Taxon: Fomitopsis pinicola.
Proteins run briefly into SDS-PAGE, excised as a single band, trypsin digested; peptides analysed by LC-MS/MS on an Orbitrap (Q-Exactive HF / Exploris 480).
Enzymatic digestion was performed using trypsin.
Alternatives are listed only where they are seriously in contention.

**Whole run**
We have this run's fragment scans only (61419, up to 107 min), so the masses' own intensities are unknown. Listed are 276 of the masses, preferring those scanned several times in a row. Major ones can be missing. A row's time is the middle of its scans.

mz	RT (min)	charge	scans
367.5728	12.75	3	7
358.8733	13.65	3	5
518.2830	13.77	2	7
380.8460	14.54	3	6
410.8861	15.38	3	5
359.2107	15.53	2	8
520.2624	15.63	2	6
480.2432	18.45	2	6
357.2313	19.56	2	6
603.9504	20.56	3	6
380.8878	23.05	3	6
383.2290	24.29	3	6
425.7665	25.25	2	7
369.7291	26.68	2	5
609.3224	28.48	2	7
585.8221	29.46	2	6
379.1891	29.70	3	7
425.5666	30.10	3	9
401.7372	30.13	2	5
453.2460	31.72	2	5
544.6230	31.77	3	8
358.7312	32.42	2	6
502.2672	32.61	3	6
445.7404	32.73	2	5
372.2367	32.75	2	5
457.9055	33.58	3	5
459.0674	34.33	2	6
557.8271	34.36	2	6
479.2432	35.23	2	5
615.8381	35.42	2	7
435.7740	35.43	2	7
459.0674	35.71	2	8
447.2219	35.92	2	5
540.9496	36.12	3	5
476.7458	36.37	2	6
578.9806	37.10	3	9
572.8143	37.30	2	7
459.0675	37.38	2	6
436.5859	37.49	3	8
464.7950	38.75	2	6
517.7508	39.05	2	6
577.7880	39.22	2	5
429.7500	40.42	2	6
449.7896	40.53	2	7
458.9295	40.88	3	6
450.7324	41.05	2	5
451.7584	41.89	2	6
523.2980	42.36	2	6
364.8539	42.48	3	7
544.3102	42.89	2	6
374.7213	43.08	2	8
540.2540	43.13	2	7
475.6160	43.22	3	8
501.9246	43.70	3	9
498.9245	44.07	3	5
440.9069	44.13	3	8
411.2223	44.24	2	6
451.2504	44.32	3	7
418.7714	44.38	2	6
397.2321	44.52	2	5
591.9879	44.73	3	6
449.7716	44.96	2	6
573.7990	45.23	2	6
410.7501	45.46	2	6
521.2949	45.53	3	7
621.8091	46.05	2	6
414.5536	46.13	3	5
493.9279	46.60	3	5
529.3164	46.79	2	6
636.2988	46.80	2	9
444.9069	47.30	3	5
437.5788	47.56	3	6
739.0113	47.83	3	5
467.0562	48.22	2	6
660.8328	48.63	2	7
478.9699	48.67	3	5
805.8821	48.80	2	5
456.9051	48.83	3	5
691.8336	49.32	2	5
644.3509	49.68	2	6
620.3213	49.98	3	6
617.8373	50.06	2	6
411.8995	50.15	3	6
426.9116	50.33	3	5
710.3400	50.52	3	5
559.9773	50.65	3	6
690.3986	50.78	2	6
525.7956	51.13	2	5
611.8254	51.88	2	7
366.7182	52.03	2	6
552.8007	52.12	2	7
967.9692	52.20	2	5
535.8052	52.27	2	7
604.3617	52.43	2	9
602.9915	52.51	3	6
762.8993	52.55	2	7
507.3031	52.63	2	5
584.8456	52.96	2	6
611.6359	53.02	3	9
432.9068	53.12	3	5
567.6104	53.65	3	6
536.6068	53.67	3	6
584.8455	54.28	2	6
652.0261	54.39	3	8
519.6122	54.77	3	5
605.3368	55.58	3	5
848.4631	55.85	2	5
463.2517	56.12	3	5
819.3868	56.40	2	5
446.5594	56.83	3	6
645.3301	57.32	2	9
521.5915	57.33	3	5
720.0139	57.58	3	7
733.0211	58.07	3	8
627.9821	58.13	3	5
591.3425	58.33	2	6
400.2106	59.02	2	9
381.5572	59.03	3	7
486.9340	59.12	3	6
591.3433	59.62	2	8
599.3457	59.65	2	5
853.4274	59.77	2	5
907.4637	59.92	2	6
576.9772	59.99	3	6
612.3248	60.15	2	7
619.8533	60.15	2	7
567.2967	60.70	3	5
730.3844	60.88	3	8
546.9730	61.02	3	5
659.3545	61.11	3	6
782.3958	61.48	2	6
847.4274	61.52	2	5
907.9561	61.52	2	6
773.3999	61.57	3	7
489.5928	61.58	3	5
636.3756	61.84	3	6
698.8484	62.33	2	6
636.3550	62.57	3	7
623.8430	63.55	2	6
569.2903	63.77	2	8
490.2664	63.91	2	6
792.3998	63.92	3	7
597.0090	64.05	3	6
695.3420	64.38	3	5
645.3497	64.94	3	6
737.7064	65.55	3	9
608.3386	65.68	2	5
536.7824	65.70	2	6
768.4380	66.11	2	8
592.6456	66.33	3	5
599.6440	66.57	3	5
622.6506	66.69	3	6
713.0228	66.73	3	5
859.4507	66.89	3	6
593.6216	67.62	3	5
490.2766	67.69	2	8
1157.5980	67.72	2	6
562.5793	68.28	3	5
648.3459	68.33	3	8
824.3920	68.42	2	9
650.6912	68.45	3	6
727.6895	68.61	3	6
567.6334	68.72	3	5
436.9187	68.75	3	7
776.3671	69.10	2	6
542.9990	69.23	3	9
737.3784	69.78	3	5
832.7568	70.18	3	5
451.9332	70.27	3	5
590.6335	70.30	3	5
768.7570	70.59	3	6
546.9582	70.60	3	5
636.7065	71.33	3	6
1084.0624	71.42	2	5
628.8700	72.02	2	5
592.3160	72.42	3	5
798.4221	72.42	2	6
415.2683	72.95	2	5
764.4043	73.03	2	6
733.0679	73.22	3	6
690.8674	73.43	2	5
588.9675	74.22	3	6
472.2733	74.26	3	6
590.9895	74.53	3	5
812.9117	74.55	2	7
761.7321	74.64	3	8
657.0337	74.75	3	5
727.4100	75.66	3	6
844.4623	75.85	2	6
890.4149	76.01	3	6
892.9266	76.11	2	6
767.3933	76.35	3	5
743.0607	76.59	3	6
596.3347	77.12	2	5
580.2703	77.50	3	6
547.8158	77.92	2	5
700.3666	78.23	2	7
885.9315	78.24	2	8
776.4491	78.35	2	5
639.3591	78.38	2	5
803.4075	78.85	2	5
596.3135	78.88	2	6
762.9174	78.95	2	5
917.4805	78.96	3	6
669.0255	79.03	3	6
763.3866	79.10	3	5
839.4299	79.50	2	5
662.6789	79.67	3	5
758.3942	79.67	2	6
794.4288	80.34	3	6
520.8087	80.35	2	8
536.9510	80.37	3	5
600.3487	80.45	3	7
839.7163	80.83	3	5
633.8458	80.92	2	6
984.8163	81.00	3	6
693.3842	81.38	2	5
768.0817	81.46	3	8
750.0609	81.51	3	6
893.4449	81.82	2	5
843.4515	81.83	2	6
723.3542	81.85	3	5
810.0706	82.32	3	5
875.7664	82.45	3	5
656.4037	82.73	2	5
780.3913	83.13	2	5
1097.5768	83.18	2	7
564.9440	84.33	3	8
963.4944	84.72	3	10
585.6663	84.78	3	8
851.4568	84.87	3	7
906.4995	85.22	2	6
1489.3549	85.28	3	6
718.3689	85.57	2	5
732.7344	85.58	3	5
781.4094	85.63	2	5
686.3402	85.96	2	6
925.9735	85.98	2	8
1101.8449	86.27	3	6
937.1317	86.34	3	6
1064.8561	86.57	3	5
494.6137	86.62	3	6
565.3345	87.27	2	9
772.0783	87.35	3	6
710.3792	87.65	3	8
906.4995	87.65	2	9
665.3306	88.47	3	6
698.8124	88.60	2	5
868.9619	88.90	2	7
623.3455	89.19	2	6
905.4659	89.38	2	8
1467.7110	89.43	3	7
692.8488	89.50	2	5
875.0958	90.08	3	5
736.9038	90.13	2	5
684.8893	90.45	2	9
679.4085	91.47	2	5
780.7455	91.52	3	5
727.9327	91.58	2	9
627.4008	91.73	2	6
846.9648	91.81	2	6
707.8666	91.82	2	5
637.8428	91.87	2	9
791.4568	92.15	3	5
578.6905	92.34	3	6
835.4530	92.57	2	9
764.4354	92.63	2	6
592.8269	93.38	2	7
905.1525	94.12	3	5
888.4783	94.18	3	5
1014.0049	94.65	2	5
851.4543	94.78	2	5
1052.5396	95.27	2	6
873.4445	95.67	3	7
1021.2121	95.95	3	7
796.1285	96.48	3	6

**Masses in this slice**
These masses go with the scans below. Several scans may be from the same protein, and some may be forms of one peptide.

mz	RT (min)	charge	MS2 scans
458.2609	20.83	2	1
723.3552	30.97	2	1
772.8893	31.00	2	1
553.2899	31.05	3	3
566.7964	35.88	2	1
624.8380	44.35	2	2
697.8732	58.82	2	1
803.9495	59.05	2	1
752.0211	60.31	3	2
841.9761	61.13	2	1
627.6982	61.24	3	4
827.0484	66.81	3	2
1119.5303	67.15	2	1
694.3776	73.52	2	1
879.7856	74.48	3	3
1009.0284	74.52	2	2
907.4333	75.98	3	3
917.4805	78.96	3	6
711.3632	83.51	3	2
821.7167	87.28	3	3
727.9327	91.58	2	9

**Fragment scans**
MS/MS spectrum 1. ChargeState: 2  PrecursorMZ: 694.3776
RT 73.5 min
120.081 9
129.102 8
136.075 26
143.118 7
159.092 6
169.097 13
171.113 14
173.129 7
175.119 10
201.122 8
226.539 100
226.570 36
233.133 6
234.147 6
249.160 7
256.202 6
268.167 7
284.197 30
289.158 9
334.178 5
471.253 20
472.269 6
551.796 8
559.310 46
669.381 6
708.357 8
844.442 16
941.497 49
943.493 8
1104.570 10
Ion assignments: 129.102 y1-H2O, 136.075 Imm-Y, 143.118 a2, 169.097 PA internal, 171.113 b2, 234.147 y2, 256.202 a3, 268.167 PAV internal, 284.197 b3, 334.178 GIY internal, 471.253 y9++, 559.310 y5, 844.442 y8, 941.497 y9, 1104.570 y10
Candidates:
1) LGIYPAVDPLDSK (prob. 0.99)

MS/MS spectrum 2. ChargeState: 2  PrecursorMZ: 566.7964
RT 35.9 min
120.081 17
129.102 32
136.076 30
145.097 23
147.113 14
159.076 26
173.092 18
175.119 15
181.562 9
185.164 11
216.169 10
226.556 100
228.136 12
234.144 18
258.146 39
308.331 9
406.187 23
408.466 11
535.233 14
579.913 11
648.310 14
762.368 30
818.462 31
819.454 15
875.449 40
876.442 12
Ion assignments: 129.102 y1-H2O, 147.113 y1, 159.076 b2, 234.144 y2, 258.146 b3, 406.187 y4, 535.233 y5, 648.310 y6, 762.368 y7, 875.449 y8
Candidates:
1) TGVINLEGDSK (prob. 0.99)

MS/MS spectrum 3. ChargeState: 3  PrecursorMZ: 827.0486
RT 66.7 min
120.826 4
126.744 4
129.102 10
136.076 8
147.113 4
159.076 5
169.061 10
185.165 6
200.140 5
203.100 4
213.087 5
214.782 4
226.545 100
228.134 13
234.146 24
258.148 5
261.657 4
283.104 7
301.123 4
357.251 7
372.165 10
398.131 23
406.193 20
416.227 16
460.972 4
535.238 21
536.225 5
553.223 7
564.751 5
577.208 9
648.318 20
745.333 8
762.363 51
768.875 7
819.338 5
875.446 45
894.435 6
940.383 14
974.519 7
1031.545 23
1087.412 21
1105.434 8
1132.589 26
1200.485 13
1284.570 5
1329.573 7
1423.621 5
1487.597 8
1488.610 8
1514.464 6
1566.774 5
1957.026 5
Relative to scan 2, the neutral mass is about 1346.55 Da heavier. Shared peaks include scan 2's y1, y2, y4, y5, y6, y7 and y8.
Ion assignments: 129.102 y1-H2O, 136.076 Imm-Y, 147.113 y1, 159.076 a2, 169.061 b2-H2O, 200.140 IN-CO internal, 228.134 IN internal, 234.146 y2, 258.148 TGV internal, 283.104 b3-H2O, 398.131 b4-H2O, 406.193 y4, 535.238 y5, 553.223 b9++, 577.208 YHEM[+15.9949] internal, 648.318 y6, 745.333 y7-NH3, 762.363 y7, 875.446 y8, 894.435 y16++, 940.383 b8-H2O, 974.519 y9, 1031.545 y10, 1087.412 b9-H2O, 1105.434 b9, 1132.589 y11, 1200.485 b10-H2O, 1487.597 b13-H2O, 1488.610 b13-NH3
Candidates:
1) EGNDLYHEM[+15.9949]IETGVINLEGDSK (prob. 0.99)

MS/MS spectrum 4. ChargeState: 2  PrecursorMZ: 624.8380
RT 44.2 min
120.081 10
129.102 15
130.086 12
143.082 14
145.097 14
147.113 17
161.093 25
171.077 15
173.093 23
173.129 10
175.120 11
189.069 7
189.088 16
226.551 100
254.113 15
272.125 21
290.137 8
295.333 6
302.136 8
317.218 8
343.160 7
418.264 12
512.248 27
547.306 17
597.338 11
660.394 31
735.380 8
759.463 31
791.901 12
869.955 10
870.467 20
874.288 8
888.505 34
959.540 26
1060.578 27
Ion assignments: 129.102 y1-H2O, 130.086 y1-NH3, 145.097 TA-CO internal, 147.113 y1, 161.093 a2, 171.077 b2-H2O, 173.093 TA internal, 189.088 b2, 272.125 b3-H2O, 290.137 b3, 302.136 TAE internal, 317.218 y3, 343.160 b4-H2O, 418.264 y4, 547.306 y5, 660.394 y6, 759.463 y7, 888.505 y8, 959.540 y9, 1060.578 y10
Candidates:
1) STTAEVLETGIK (prob. 0.99)

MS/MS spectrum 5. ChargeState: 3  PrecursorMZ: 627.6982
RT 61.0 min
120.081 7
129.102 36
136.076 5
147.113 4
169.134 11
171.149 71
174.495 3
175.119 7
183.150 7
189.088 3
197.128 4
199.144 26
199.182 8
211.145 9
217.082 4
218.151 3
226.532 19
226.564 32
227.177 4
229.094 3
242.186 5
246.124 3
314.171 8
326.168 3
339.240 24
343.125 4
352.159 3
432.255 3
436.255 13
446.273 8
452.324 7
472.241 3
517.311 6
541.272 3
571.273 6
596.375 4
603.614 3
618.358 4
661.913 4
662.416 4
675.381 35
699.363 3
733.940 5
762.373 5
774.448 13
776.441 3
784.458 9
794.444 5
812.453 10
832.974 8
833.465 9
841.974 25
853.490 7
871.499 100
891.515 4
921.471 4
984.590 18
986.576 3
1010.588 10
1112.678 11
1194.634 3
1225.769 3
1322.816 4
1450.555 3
Ion assignments: 169.134 PV-CO internal, 171.149 a2, 175.119 y1, 183.150 PI-CO internal, 189.088 DT-CO internal, 197.128 PV internal, 199.144 b2, 211.145 PI internal, 217.082 DT internal, 242.186 IK internal, 314.171 b3, 339.240 PIK internal, 436.255 y9++, 446.273 y4, 452.324 PIKI internal, 472.241 b5, 517.311 y5, 618.358 y6, 661.913 y13++, 662.416 y13++ 13C, 675.381 y7, 733.940 y15++, 774.448 y8, 784.458 y16++, 832.974 y17-H2O++, 833.465 y17-NH3++, 841.974 y17++, 853.490 y9-H2O, 871.499 y9, 891.515 y18++, 984.590 y10, 1010.588 b10, 1112.678 y11, 1225.769 y12, 1322.816 y13
Candidates:
1) VVDTGSPIKIPVGTATLGR (prob. 0.99)

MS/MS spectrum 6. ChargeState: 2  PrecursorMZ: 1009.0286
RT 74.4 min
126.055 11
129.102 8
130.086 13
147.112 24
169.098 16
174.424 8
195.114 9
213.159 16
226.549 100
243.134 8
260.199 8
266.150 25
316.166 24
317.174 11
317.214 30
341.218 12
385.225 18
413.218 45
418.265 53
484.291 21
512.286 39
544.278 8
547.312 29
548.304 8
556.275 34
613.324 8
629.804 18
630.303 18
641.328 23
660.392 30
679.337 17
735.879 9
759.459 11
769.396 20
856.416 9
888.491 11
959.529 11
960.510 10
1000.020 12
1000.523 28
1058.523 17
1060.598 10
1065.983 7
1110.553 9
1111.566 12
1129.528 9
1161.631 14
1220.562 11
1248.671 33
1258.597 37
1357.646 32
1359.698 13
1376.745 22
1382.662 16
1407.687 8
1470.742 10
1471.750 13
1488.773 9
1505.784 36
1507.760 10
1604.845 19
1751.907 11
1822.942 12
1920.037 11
Against scan 4, the neutral mass is about 768.38 Da heavier. Shared peaks include scan 4's y3, y4, y5, y6, y7, y8, y9 and y10. Shifted by that mass: that scan's b3 to 1058.523 (b10 here).
Ion assignments: 129.102 y1-H2O, 130.086 y1-NH3, 147.112 y1, 169.098 PA internal, 195.114 b2, 213.159 VL internal, 243.134 LE internal, 260.199 y2, 266.150 b3, 316.166 PAF internal, 317.214 y3, 385.225 a4, 413.218 b4, 418.265 y4, 484.291 a5, 512.286 b5, 544.278 PAFVE internal, 547.312 y5, 641.328 b6, 660.392 y6, 759.459 y7, 769.396 b7, 856.416 b8, 888.491 y8, 959.529 y9, 960.510 y18++, 1000.020 precursor-H2O++, 1000.523 precursor-NH3++, 1058.523 b10, 1060.598 y10, 1161.631 y11, 1248.671 y12, 1258.597 b12, 1357.646 b13, 1359.698 y13-NH3, 1376.745 y13, 1470.742 b14, 1471.750 b14 13C, 1505.784 y14, 1604.845 y15, 1751.907 y16, 1822.942 y17
Candidates:
1) PPAFVEQSTTAEVLETGIK (prob. 0.99)

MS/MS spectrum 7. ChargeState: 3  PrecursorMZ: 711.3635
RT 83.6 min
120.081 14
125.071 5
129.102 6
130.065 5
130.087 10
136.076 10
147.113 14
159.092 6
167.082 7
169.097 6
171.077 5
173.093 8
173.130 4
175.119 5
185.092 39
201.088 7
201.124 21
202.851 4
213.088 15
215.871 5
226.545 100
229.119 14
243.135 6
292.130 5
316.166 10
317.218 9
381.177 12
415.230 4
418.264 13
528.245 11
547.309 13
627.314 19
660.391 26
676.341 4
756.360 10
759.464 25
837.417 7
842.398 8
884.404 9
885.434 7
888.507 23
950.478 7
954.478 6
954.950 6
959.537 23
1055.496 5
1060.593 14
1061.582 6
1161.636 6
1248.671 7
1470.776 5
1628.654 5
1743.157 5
Against scan 6, the neutral mass is about 115.03 Da heavier. Recurring here: that scan's y5, y6, y7, y8, y9, y10, y11 and y12. Moved by the same mass: scan 6's b3 to 381.177 (b4 here), b4 to 528.245 (b5 here), b5 to 627.314 (b6 here), b6 to 756.360 (b7 here), b7 to 884.404 (b8 here).
Ion assignments: 120.081 Imm-F, 129.102 y1-H2O, 130.087 y1-NH3, 147.113 y1, 169.097 PA internal, 173.093 TA internal, 185.092 a2, 201.088 AE internal, 201.124 y4-NH3++, 213.088 b2, 229.119 VE internal, 243.135 LE internal, 292.130 b3-H2O, 316.166 PAF internal, 317.218 y3, 381.177 b4, 418.264 y4, 528.245 b5, 547.309 y5, 627.314 b6, 660.391 y6, 756.360 b7, 759.464 y7, 884.404 b8, 888.507 y8, 959.537 y9, 1060.593 y10, 1161.636 y11, 1248.671 y12
Candidates:
1) DPPAFVEQSTTAEVLETGIK (prob. 0.99)

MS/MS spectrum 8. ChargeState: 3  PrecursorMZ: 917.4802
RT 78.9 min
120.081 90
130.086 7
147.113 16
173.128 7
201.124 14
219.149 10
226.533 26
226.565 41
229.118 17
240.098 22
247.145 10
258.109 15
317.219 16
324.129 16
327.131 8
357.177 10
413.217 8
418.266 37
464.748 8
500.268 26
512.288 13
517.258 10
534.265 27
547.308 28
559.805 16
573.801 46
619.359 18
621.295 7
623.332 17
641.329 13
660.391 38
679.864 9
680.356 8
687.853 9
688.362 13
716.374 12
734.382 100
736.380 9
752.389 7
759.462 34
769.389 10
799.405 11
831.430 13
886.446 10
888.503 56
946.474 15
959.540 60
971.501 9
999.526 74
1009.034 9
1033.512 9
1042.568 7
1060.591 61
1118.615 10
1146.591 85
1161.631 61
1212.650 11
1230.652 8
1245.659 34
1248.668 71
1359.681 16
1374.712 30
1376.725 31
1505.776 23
Compared with scan 7, this peptide measures about 618.35 Da heavier. Shared peaks include scan 7's y5, y6, y7, y8, y9, y10, y11 and y12. Moved by the same mass: scan 7's b2 to 831.430 (b8 here), b4 to 999.526 (b10 here), b5 to 1146.591 (b11 here), b6 to 1245.659 (b12 here), b7 to 1374.712 (b13 here).
Ion assignments: 120.081 Imm-F, 130.086 y1-NH3, 147.113 y1, 173.128 a2, 201.124 b2, 219.149 FV-CO internal, 229.118 VE internal, 240.098 EQ-H2O internal, 247.145 FV internal, 258.109 EQ internal, 317.219 y3, 324.129 HAD internal, 357.177 VEQ internal, 413.217 PPAF internal, 418.266 y4, 464.748 b9++, 500.268 b10++, 512.288 PPAFV internal, 534.265 PIHAD internal, 547.308 y5, 573.801 b11++, 619.359 b6, 623.332 b12++, 641.329 PPAFVE internal, 660.391 y6, 679.864 y13-H2O++, 680.356 y13-NH3++, 687.853 b13++, 716.374 b7-H2O, 734.382 b7, 759.462 y7, 831.430 b8, 888.503 y8, 959.540 y9, 999.526 b10, 1009.034 y19++, 1042.568 y10-H2O, 1060.591 y10, 1146.591 b11, 1161.631 y11, 1230.652 y12-H2O, 1245.659 b12, 1248.668 y12, 1374.712 b13, 1376.725 y13, 1505.776 y14
Candidates:
1) LSPIHADPPAFVEQSTTAEVLETGIK (prob. 0.99)

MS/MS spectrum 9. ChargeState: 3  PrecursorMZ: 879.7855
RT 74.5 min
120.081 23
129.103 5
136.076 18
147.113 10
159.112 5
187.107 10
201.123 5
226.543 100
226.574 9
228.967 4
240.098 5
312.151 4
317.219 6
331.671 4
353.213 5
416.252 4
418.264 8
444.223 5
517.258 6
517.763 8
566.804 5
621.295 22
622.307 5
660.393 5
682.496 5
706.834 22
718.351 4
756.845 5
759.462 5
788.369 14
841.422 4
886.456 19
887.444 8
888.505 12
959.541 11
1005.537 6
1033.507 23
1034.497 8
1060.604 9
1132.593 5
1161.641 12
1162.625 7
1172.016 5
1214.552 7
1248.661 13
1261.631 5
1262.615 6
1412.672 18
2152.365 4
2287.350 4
Compared with scan 8, this peptide measures about 113.08 Da lighter. Recurring here: that scan's y4, y6, y7, y8, y9, y10, y11 and y12. Moved by the same mass, divided by the ion's charge: scan 8's b7 to 621.295 (b6 here), b8 to 718.351 (b7 here), b10 to 886.456 (b9 here), b11 to 1033.507 (b10 here), b11++ to 517.258 (b10++ here).
Ion assignments: 120.081 Imm-F, 129.103 y1-H2O, 147.113 y1, 159.112 y3++, 201.123 y4-NH3++, 317.219 y3, 418.264 y4, 517.258 b10++, 517.763 b10++ 13C, 566.804 b11++, 621.295 b6, 622.307 b12-H2O++, 660.393 y6, 718.351 b7, 759.462 y7, 886.456 b9, 888.505 y8, 959.541 y9, 1033.507 b10, 1060.604 y10, 1132.593 b11, 1161.641 y11, 1248.661 y12, 1261.631 b12
Candidates:
1) SPIHADPPAFVEQSTTAEVLETGIK (prob. 0.99)

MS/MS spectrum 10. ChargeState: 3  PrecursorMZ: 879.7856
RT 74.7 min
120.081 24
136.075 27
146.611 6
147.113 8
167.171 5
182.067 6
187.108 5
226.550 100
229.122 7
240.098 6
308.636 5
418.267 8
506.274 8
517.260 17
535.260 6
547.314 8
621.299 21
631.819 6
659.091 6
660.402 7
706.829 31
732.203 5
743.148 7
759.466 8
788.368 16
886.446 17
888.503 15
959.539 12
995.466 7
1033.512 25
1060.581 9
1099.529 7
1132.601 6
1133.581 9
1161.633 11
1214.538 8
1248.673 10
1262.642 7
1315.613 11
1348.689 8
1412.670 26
Same precursor as scan 9 and at about the same time. The peaks in common include scan 9's y4, y6, y7, y8, y9, y10, y11 and y12.
Ion assignments: 120.081 Imm-F, 147.113 y1, 418.267 y4, 506.274 b5, 517.260 b10++, 547.314 y5, 621.299 b6, 660.402 y6, 759.466 y7, 886.446 b9, 888.503 y8, 959.539 y9, 1033.512 b10, 1060.581 y10, 1161.633 y11, 1248.673 y12
Candidates:
1) SPIHADPPAFVEQSTTAEVLETGIK (prob. 0.99)

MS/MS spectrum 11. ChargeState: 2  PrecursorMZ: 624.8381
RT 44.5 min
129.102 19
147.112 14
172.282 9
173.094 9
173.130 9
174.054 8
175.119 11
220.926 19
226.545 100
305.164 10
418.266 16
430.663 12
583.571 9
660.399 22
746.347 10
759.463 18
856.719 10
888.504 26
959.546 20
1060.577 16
Same precursor as scan 4 and at about the same time. Shared peaks include scan 4's y1, y4, y6, y7, y8, y9 and y10.
Ion assignments: 129.102 y1-H2O, 147.112 y1, 418.266 y4, 660.399 y6, 759.463 y7, 888.504 y8, 959.546 y9, 1060.577 y10
Candidates:
1) STTAEVLETGIK (prob. 0.99)

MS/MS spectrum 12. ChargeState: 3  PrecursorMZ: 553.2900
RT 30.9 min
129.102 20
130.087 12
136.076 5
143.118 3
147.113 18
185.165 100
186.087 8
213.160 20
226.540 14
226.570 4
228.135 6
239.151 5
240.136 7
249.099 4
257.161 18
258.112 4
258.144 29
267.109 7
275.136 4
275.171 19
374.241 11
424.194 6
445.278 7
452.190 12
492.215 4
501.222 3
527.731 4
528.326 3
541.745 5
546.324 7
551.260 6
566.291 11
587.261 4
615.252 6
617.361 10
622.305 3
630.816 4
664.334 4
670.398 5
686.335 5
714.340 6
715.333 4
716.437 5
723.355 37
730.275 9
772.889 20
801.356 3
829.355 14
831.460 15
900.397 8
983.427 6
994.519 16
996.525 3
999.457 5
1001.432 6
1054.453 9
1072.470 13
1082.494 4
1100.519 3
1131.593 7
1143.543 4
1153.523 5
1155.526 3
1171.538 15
Ion assignments: 129.102 y1-H2O, 130.087 y1-NH3, 136.076 Imm-Y, 147.113 y1, 185.165 a2, 186.087 GQ internal, 213.160 b2, 228.135 VQ internal, 249.099 EH-H2O internal, 257.161 y2-H2O, 258.144 y2-NH3, 267.109 EH internal, 275.171 y2, 374.241 y3, 445.278 y4, 452.190 GQEH internal, 546.324 y5, 566.291 y10++, 617.361 y6, 622.305 y11-NH3++, 630.816 y11++, 664.334 b6, 686.335 y12-NH3++, 714.340 y13-H2O++, 716.437 y7, 723.355 y13++, 772.889 y14++, 831.460 y8, 994.519 y9, 1131.593 y10
Candidates:
1) IVGQEHYDVATAVQK (prob. 0.99)

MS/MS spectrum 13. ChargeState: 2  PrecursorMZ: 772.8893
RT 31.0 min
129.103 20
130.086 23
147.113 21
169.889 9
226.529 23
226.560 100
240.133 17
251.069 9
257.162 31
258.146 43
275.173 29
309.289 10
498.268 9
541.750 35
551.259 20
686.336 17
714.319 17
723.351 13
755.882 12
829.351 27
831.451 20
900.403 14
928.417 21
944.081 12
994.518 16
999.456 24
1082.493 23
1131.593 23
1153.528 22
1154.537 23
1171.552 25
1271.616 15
Relative to scan 12, the neutral mass is about 113.08 Da lighter. Shared peaks include that scan's y1, y2, y8, y9, y10 and y13++. Shifted by that mass: scan 12's b6 to 551.259 (b5 here).
Ion assignments: 129.103 a2, 130.086 y1-NH3, 147.113 y1, 257.162 a3, 258.146 y2-NH3, 275.173 y2, 541.750 b10-H2O++, 551.259 b5, 686.336 y12-NH3++, 714.319 b6, 723.351 y13++, 829.351 b7, 831.451 y8, 928.417 b8, 994.518 y9, 999.456 b9, 1082.493 b10-H2O, 1131.593 y10, 1153.528 b11-H2O, 1154.537 b11-H2O 13C, 1171.552 b11
Candidates:
1) VGQEHYDVATAVQK (prob. 0.99)

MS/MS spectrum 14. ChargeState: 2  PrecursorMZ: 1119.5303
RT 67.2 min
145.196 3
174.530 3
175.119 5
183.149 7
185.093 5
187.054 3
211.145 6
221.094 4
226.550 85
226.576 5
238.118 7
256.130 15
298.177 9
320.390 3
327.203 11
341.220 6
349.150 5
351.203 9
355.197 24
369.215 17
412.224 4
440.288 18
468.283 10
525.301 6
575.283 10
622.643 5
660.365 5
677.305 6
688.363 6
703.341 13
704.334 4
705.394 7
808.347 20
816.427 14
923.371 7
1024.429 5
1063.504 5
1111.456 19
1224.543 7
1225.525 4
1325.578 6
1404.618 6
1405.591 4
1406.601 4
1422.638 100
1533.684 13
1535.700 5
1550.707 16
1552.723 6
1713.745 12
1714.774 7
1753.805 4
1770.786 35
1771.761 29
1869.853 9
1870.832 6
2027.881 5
Ion assignments: 175.119 y1, 183.149 a2, 185.093 PS internal, 211.145 b2, 221.094 GY internal, 238.118 PSA-H2O internal, 256.130 PSA internal, 298.177 b3, 341.220 a4, 349.150 GYQ internal, 351.203 b4-H2O, 355.197 PSAV internal, 369.215 b4, 440.288 a5, 468.283 b5, 525.301 b6, 575.283 PSAVGY internal, 677.305 y6, 688.363 b7, 808.347 y7, 816.427 b8, 923.371 y8, 1024.429 y9, 1111.456 y10, 1224.543 y11, 1325.578 y12, 1404.618 y13-H2O, 1405.591 y13-NH3, 1406.601 y13-NH3 13C, 1422.638 y13, 1533.684 y14-NH3, 1550.707 y14, 1713.745 y15, 1770.786 y16, 1869.853 y17
Candidates:
1) IPSAVGYQPTLSTDMGGMQER (prob. 0.99)

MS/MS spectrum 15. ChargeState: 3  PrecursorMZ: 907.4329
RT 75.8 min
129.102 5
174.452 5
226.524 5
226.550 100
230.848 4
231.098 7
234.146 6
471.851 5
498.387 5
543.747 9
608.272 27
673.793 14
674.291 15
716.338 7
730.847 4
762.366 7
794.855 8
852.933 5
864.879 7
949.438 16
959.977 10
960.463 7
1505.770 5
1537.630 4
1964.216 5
Compared with scan 3, this peptide measures about 241.15 Da heavier. Recurring here: scan 3's y2 and y7. Moved by the same mass, divided by the ion's charge: that scan's b9++ to 673.793 (b11++ here).
Ion assignments: 129.102 y1-H2O, 234.146 y2, 543.747 b9++, 608.272 b10++, 673.793 b11++, 674.291 b11++ 13C, 762.366 y7, 794.855 b13++, 864.879 b15-H2O++, 949.438 b8, 1505.770 y14
Candidates:
1) TREGNDLYHEMIETGVINLEGDSK (prob. 0.90)

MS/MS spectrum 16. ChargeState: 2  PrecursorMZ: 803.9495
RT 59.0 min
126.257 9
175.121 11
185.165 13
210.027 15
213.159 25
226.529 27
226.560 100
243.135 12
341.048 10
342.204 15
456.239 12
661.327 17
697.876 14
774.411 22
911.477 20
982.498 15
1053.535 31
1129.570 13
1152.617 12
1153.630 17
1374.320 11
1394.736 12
Ion assignments: 175.121 y1, 185.165 a2, 213.159 b2, 243.135 LE internal, 342.204 VLE internal, 456.239 y8++, 661.327 y6, 697.876 y13++, 774.411 y7, 911.477 y8, 982.498 y9, 1053.535 y10, 1152.617 y11, 1153.630 y11 13C, 1394.736 y13
Candidates:
1) LVLEVAAHLGENSVR (prob. 0.99)

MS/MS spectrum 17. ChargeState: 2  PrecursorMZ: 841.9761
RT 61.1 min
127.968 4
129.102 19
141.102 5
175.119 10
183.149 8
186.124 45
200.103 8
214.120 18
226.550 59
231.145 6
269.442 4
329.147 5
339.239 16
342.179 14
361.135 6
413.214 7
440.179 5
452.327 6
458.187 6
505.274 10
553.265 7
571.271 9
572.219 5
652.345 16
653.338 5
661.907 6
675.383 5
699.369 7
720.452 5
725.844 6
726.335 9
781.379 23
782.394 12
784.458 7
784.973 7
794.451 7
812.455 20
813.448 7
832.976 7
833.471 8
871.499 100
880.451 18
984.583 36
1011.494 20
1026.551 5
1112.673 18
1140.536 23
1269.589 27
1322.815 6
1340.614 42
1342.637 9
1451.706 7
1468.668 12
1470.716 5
Relative to scan 5, this peptide measures about 198.14 Da lighter. The peaks in common include that scan's y1, y7, y9, y10, y11, y13, y13++ and y16++. Moved by the same mass: that scan's b10 to 812.455 (b8 here).
Ion assignments: 175.119 y1, 339.239 PIK internal, 361.135 b4, 440.179 b5-H2O, 458.187 b5, 553.265 b6-H2O, 571.271 b6, 661.907 y13++, 675.383 y7, 699.369 b7, 784.458 y16++, 812.455 b8, 832.976 precursor-H2O++, 833.471 precursor-NH3++, 871.499 y9, 984.583 y10, 1112.673 y11, 1322.815 y13
Candidates:
1) DTGSPIKIPVGTATLGR (prob. 0.99)

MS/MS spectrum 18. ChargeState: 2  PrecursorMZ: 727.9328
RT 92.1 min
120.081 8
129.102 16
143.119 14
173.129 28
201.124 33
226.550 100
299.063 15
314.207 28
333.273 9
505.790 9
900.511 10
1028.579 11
Ion assignments: 129.102 y1-H2O, 173.129 a2, 201.124 b2, 314.207 b3, 505.790 y9-H2O++, 900.511 y8, 1028.579 y9
Candidates:
1) TVLIQELINNVAK (prob. 0.90)

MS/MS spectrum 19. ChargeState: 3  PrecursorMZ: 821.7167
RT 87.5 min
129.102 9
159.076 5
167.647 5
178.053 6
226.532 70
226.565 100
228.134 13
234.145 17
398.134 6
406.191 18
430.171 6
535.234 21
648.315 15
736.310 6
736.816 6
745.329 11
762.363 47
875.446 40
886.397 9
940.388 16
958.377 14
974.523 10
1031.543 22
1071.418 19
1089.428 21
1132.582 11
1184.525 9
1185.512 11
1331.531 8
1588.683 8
Compared with scan 3, this peptide measures about 16.00 Da lighter. The peaks in common include scan 3's y4, y5, y6, y7, y8, y9, y10 and y11. Moved by the same mass: that scan's b9 to 1089.428.
Ion assignments: 129.102 y1-H2O, 159.076 a2, 228.134 IN internal, 234.145 y2, 398.134 b4-H2O, 406.191 y4, 430.171 YHE internal, 535.234 y5, 648.315 y6, 736.310 b13-H2O++, 736.816 b13-NH3++, 745.329 b13++, 762.363 y7, 875.446 y8, 940.388 b8-H2O, 958.377 b8, 974.523 y9, 1031.543 y10, 1071.418 b9-H2O, 1089.428 b9, 1132.582 y11, 1184.525 b10-H2O, 1185.512 b10-NH3, 1331.531 b11, 1588.683 b14
Candidates:
1) EGNDLYHEMIETGVINLEGDSK (prob. 0.99)

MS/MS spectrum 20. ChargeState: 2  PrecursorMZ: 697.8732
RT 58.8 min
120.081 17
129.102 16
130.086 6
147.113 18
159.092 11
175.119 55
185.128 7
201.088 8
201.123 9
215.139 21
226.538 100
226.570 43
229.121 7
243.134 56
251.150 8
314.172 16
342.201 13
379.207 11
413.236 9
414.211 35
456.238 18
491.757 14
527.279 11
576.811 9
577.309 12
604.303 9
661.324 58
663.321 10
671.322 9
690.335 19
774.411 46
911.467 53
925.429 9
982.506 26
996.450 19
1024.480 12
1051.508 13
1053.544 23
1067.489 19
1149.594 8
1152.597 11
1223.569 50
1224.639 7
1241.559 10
Compared with scan 16, the neutral mass is about 212.15 Da lighter. The peaks in common include scan 16's y1, y6, y7, y8, y8++, y9, y10 and y11.
Ion assignments: 175.119 y1, 215.139 a2, 243.134 b2, 251.150 HL internal, 342.201 b3, 379.207 VAAH internal, 413.236 b4, 456.238 y8++, 491.757 y9++, 527.279 y10++, 576.811 y11++, 577.309 y11++ 13C, 604.303 y5, 661.324 y6, 774.411 y7, 911.467 y8, 982.506 y9, 1053.544 y10, 1152.597 y11
Candidates:
1) LEVAAHLGENSVR (prob. 0.99)

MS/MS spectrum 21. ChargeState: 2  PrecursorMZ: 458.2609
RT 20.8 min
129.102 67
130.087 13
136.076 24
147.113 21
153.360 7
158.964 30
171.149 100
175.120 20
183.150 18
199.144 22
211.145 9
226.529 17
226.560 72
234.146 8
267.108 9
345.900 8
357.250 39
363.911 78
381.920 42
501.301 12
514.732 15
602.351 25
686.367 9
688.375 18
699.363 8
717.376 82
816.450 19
Against scan 5, this peptide measures about 965.57 Da lighter. The peaks in common include that scan's b2. Shifted by that mass: that scan's y11 to 147.113 (y1 here), y13 to 357.250 (y3 here).
Ion assignments: 129.102 y1-H2O, 130.087 y1-NH3, 147.113 y1, 171.149 a2, 183.150 PI-CO internal, 199.144 b2, 211.145 PI internal, 357.250 y3, 501.301 y5, 602.351 y6, 699.363 y7-H2O, 717.376 y7, 816.450 y8
Candidates:
1) VVDTGSPIK (prob. 0.99)

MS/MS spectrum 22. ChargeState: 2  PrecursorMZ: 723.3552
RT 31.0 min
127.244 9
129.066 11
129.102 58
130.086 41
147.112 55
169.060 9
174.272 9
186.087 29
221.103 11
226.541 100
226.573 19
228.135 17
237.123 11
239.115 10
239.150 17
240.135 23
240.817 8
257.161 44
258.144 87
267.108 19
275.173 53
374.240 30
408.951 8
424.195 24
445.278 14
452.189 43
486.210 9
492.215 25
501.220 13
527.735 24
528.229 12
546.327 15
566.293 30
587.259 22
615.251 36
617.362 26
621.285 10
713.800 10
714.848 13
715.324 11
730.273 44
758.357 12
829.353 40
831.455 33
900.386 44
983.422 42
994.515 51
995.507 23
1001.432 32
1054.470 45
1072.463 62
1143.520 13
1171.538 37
Compared with scan 13, the neutral mass is about 99.07 Da lighter. The peaks in common include scan 13's y1, y2, y8 and y9. Moved by the same mass: that scan's b5 to 452.189 (b4 here), b6 to 615.251 (b5 here), b7 to 730.273 (b6 here), b8 to 829.353 (b7 here), b9 to 900.386 (b8 here).
Ion assignments: 129.102 y1-H2O, 130.086 y1-NH3, 147.112 y1, 169.060 b2-NH3, 186.087 b2, 228.135 VQ internal, 239.115 EH-CO internal, 257.161 y2-H2O, 258.144 y2-NH3, 267.108 EH internal, 275.173 y2, 374.240 y3, 424.195 a4, 445.278 y4, 452.189 b4, 492.215 b9-H2O++, 501.220 b9++, 527.735 b10-H2O++, 528.229 b10-NH3++, 546.327 y5, 566.293 y10++, 587.259 a5, 615.251 b5, 617.362 y6, 714.848 precursor-NH3++, 730.273 b6, 829.353 b7, 831.455 y8, 900.386 b8, 983.422 b9-H2O, 994.515 y9, 1001.432 b9, 1054.470 b10-H2O, 1072.463 b10, 1171.538 b11
Candidates:
1) GQEHYDVATAVQK (prob. 0.99)

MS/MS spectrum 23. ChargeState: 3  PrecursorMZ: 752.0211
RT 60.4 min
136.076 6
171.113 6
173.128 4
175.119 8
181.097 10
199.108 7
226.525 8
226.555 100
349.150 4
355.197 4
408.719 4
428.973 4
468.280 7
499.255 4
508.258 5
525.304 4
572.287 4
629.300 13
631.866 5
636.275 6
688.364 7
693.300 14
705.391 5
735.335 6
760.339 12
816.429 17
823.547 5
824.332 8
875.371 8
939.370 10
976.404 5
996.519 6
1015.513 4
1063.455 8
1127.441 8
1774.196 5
Compared with scan 14, the neutral mass is about 16.00 Da heavier. Shared peaks include scan 14's b5, b6, b7, b8 and y1. Moved by the same mass: scan 14's y6 to 693.300, y7 to 824.332, y8 to 939.370, y10 to 1127.441.
Ion assignments: 136.076 Imm-Y, 175.119 y1, 349.150 GYQ internal, 355.197 PSAV internal, 468.280 b5, 525.304 b6, 629.300 y6-CH4SO, 636.275 y5, 688.364 b7, 693.300 y6, 760.339 y7-CH4SO, 816.429 b8, 824.332 y7, 875.371 y8-CH4SO, 939.370 y8, 996.519 b10-H2O, 1127.441 y10
Candidates:
1) IPSAVGYQPTLSTDMGGM[+15.9949]QER (prob. 0.99)

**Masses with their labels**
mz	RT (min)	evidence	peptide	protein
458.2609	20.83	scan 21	VVDTGSPIK	ATP synthase subunit beta (S8FSB8)
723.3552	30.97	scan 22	GQEHYDVATAVQK	ATP synthase subunit beta (S8FSB8)
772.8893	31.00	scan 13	VGQEHYDVATAVQK	ATP synthase subunit beta (S8FSB8)
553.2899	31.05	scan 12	IVGQEHYDVATAVQK	ATP synthase subunit beta (S8FSB8)
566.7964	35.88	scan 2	TGVINLEGDSK	ATP synthase subunit beta (S8FSB8)
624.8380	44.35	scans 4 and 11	STTAEVLETGIK	ATP synthase subunit beta (S8FSB8)
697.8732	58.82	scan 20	LEVAAHLGENSVR	ATP synthase subunit beta (S8FSB8)
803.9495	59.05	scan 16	LVLEVAAHLGENSVR	ATP synthase subunit beta (S8FSB8)
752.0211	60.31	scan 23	IPSAVGYQPTLSTDMGGM[+15.9949]QER	ATP synthase subunit beta (S8FSB8)
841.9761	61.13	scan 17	DTGSPIKIPVGTATLGR	ATP synthase subunit beta (S8FSB8)
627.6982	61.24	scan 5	VVDTGSPIKIPVGTATLGR	ATP synthase subunit beta (S8FSB8)
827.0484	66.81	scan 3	EGNDLYHEM[+15.9949]IETGVINLEGDSK	ATP synthase subunit beta (S8FSB8)
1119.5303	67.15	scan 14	IPSAVGYQPTLSTDMGGMQER	ATP synthase subunit beta (S8FSB8)
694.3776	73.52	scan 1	LGIYPAVDPLDSK	ATP synthase subunit beta (S8FSB8)
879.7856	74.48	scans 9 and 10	SPIHADPPAFVEQSTTAEVLETGIK	ATP synthase subunit beta (S8FSB8)
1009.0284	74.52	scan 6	PPAFVEQSTTAEVLETGIK	ATP synthase subunit beta (S8FSB8)
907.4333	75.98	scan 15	TREGNDLYHEMIETGVINLEGDSK	ATP synthase subunit beta (S8FSB8)
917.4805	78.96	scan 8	LSPIHADPPAFVEQSTTAEVLETGIK	ATP synthase subunit beta (S8FSB8)
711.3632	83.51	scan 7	DPPAFVEQSTTAEVLETGIK	ATP synthase subunit beta (S8FSB8)
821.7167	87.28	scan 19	EGNDLYHEMIETGVINLEGDSK	ATP synthase subunit beta (S8FSB8)
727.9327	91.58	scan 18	TVLIQELINNVAK	ATP synthase subunit beta (S8FSB8)

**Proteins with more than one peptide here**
- Scans 1, 2, 3, 4, 5, 6, 7, 8, 9, 10, 11, 12, 13, 14, 15, 16, 17, 18, 19, 20, 21, 22 and 23: 19 peptides of ATP synthase subunit beta (FOMPIDRAFT_159522, S8FSB8, Fomitopsis schrenkii). These scans cover residues 106-120, 136-154, 174-199, 224-236, 251-274, 335-355, 402-414 and 422-436 of its 540 residues.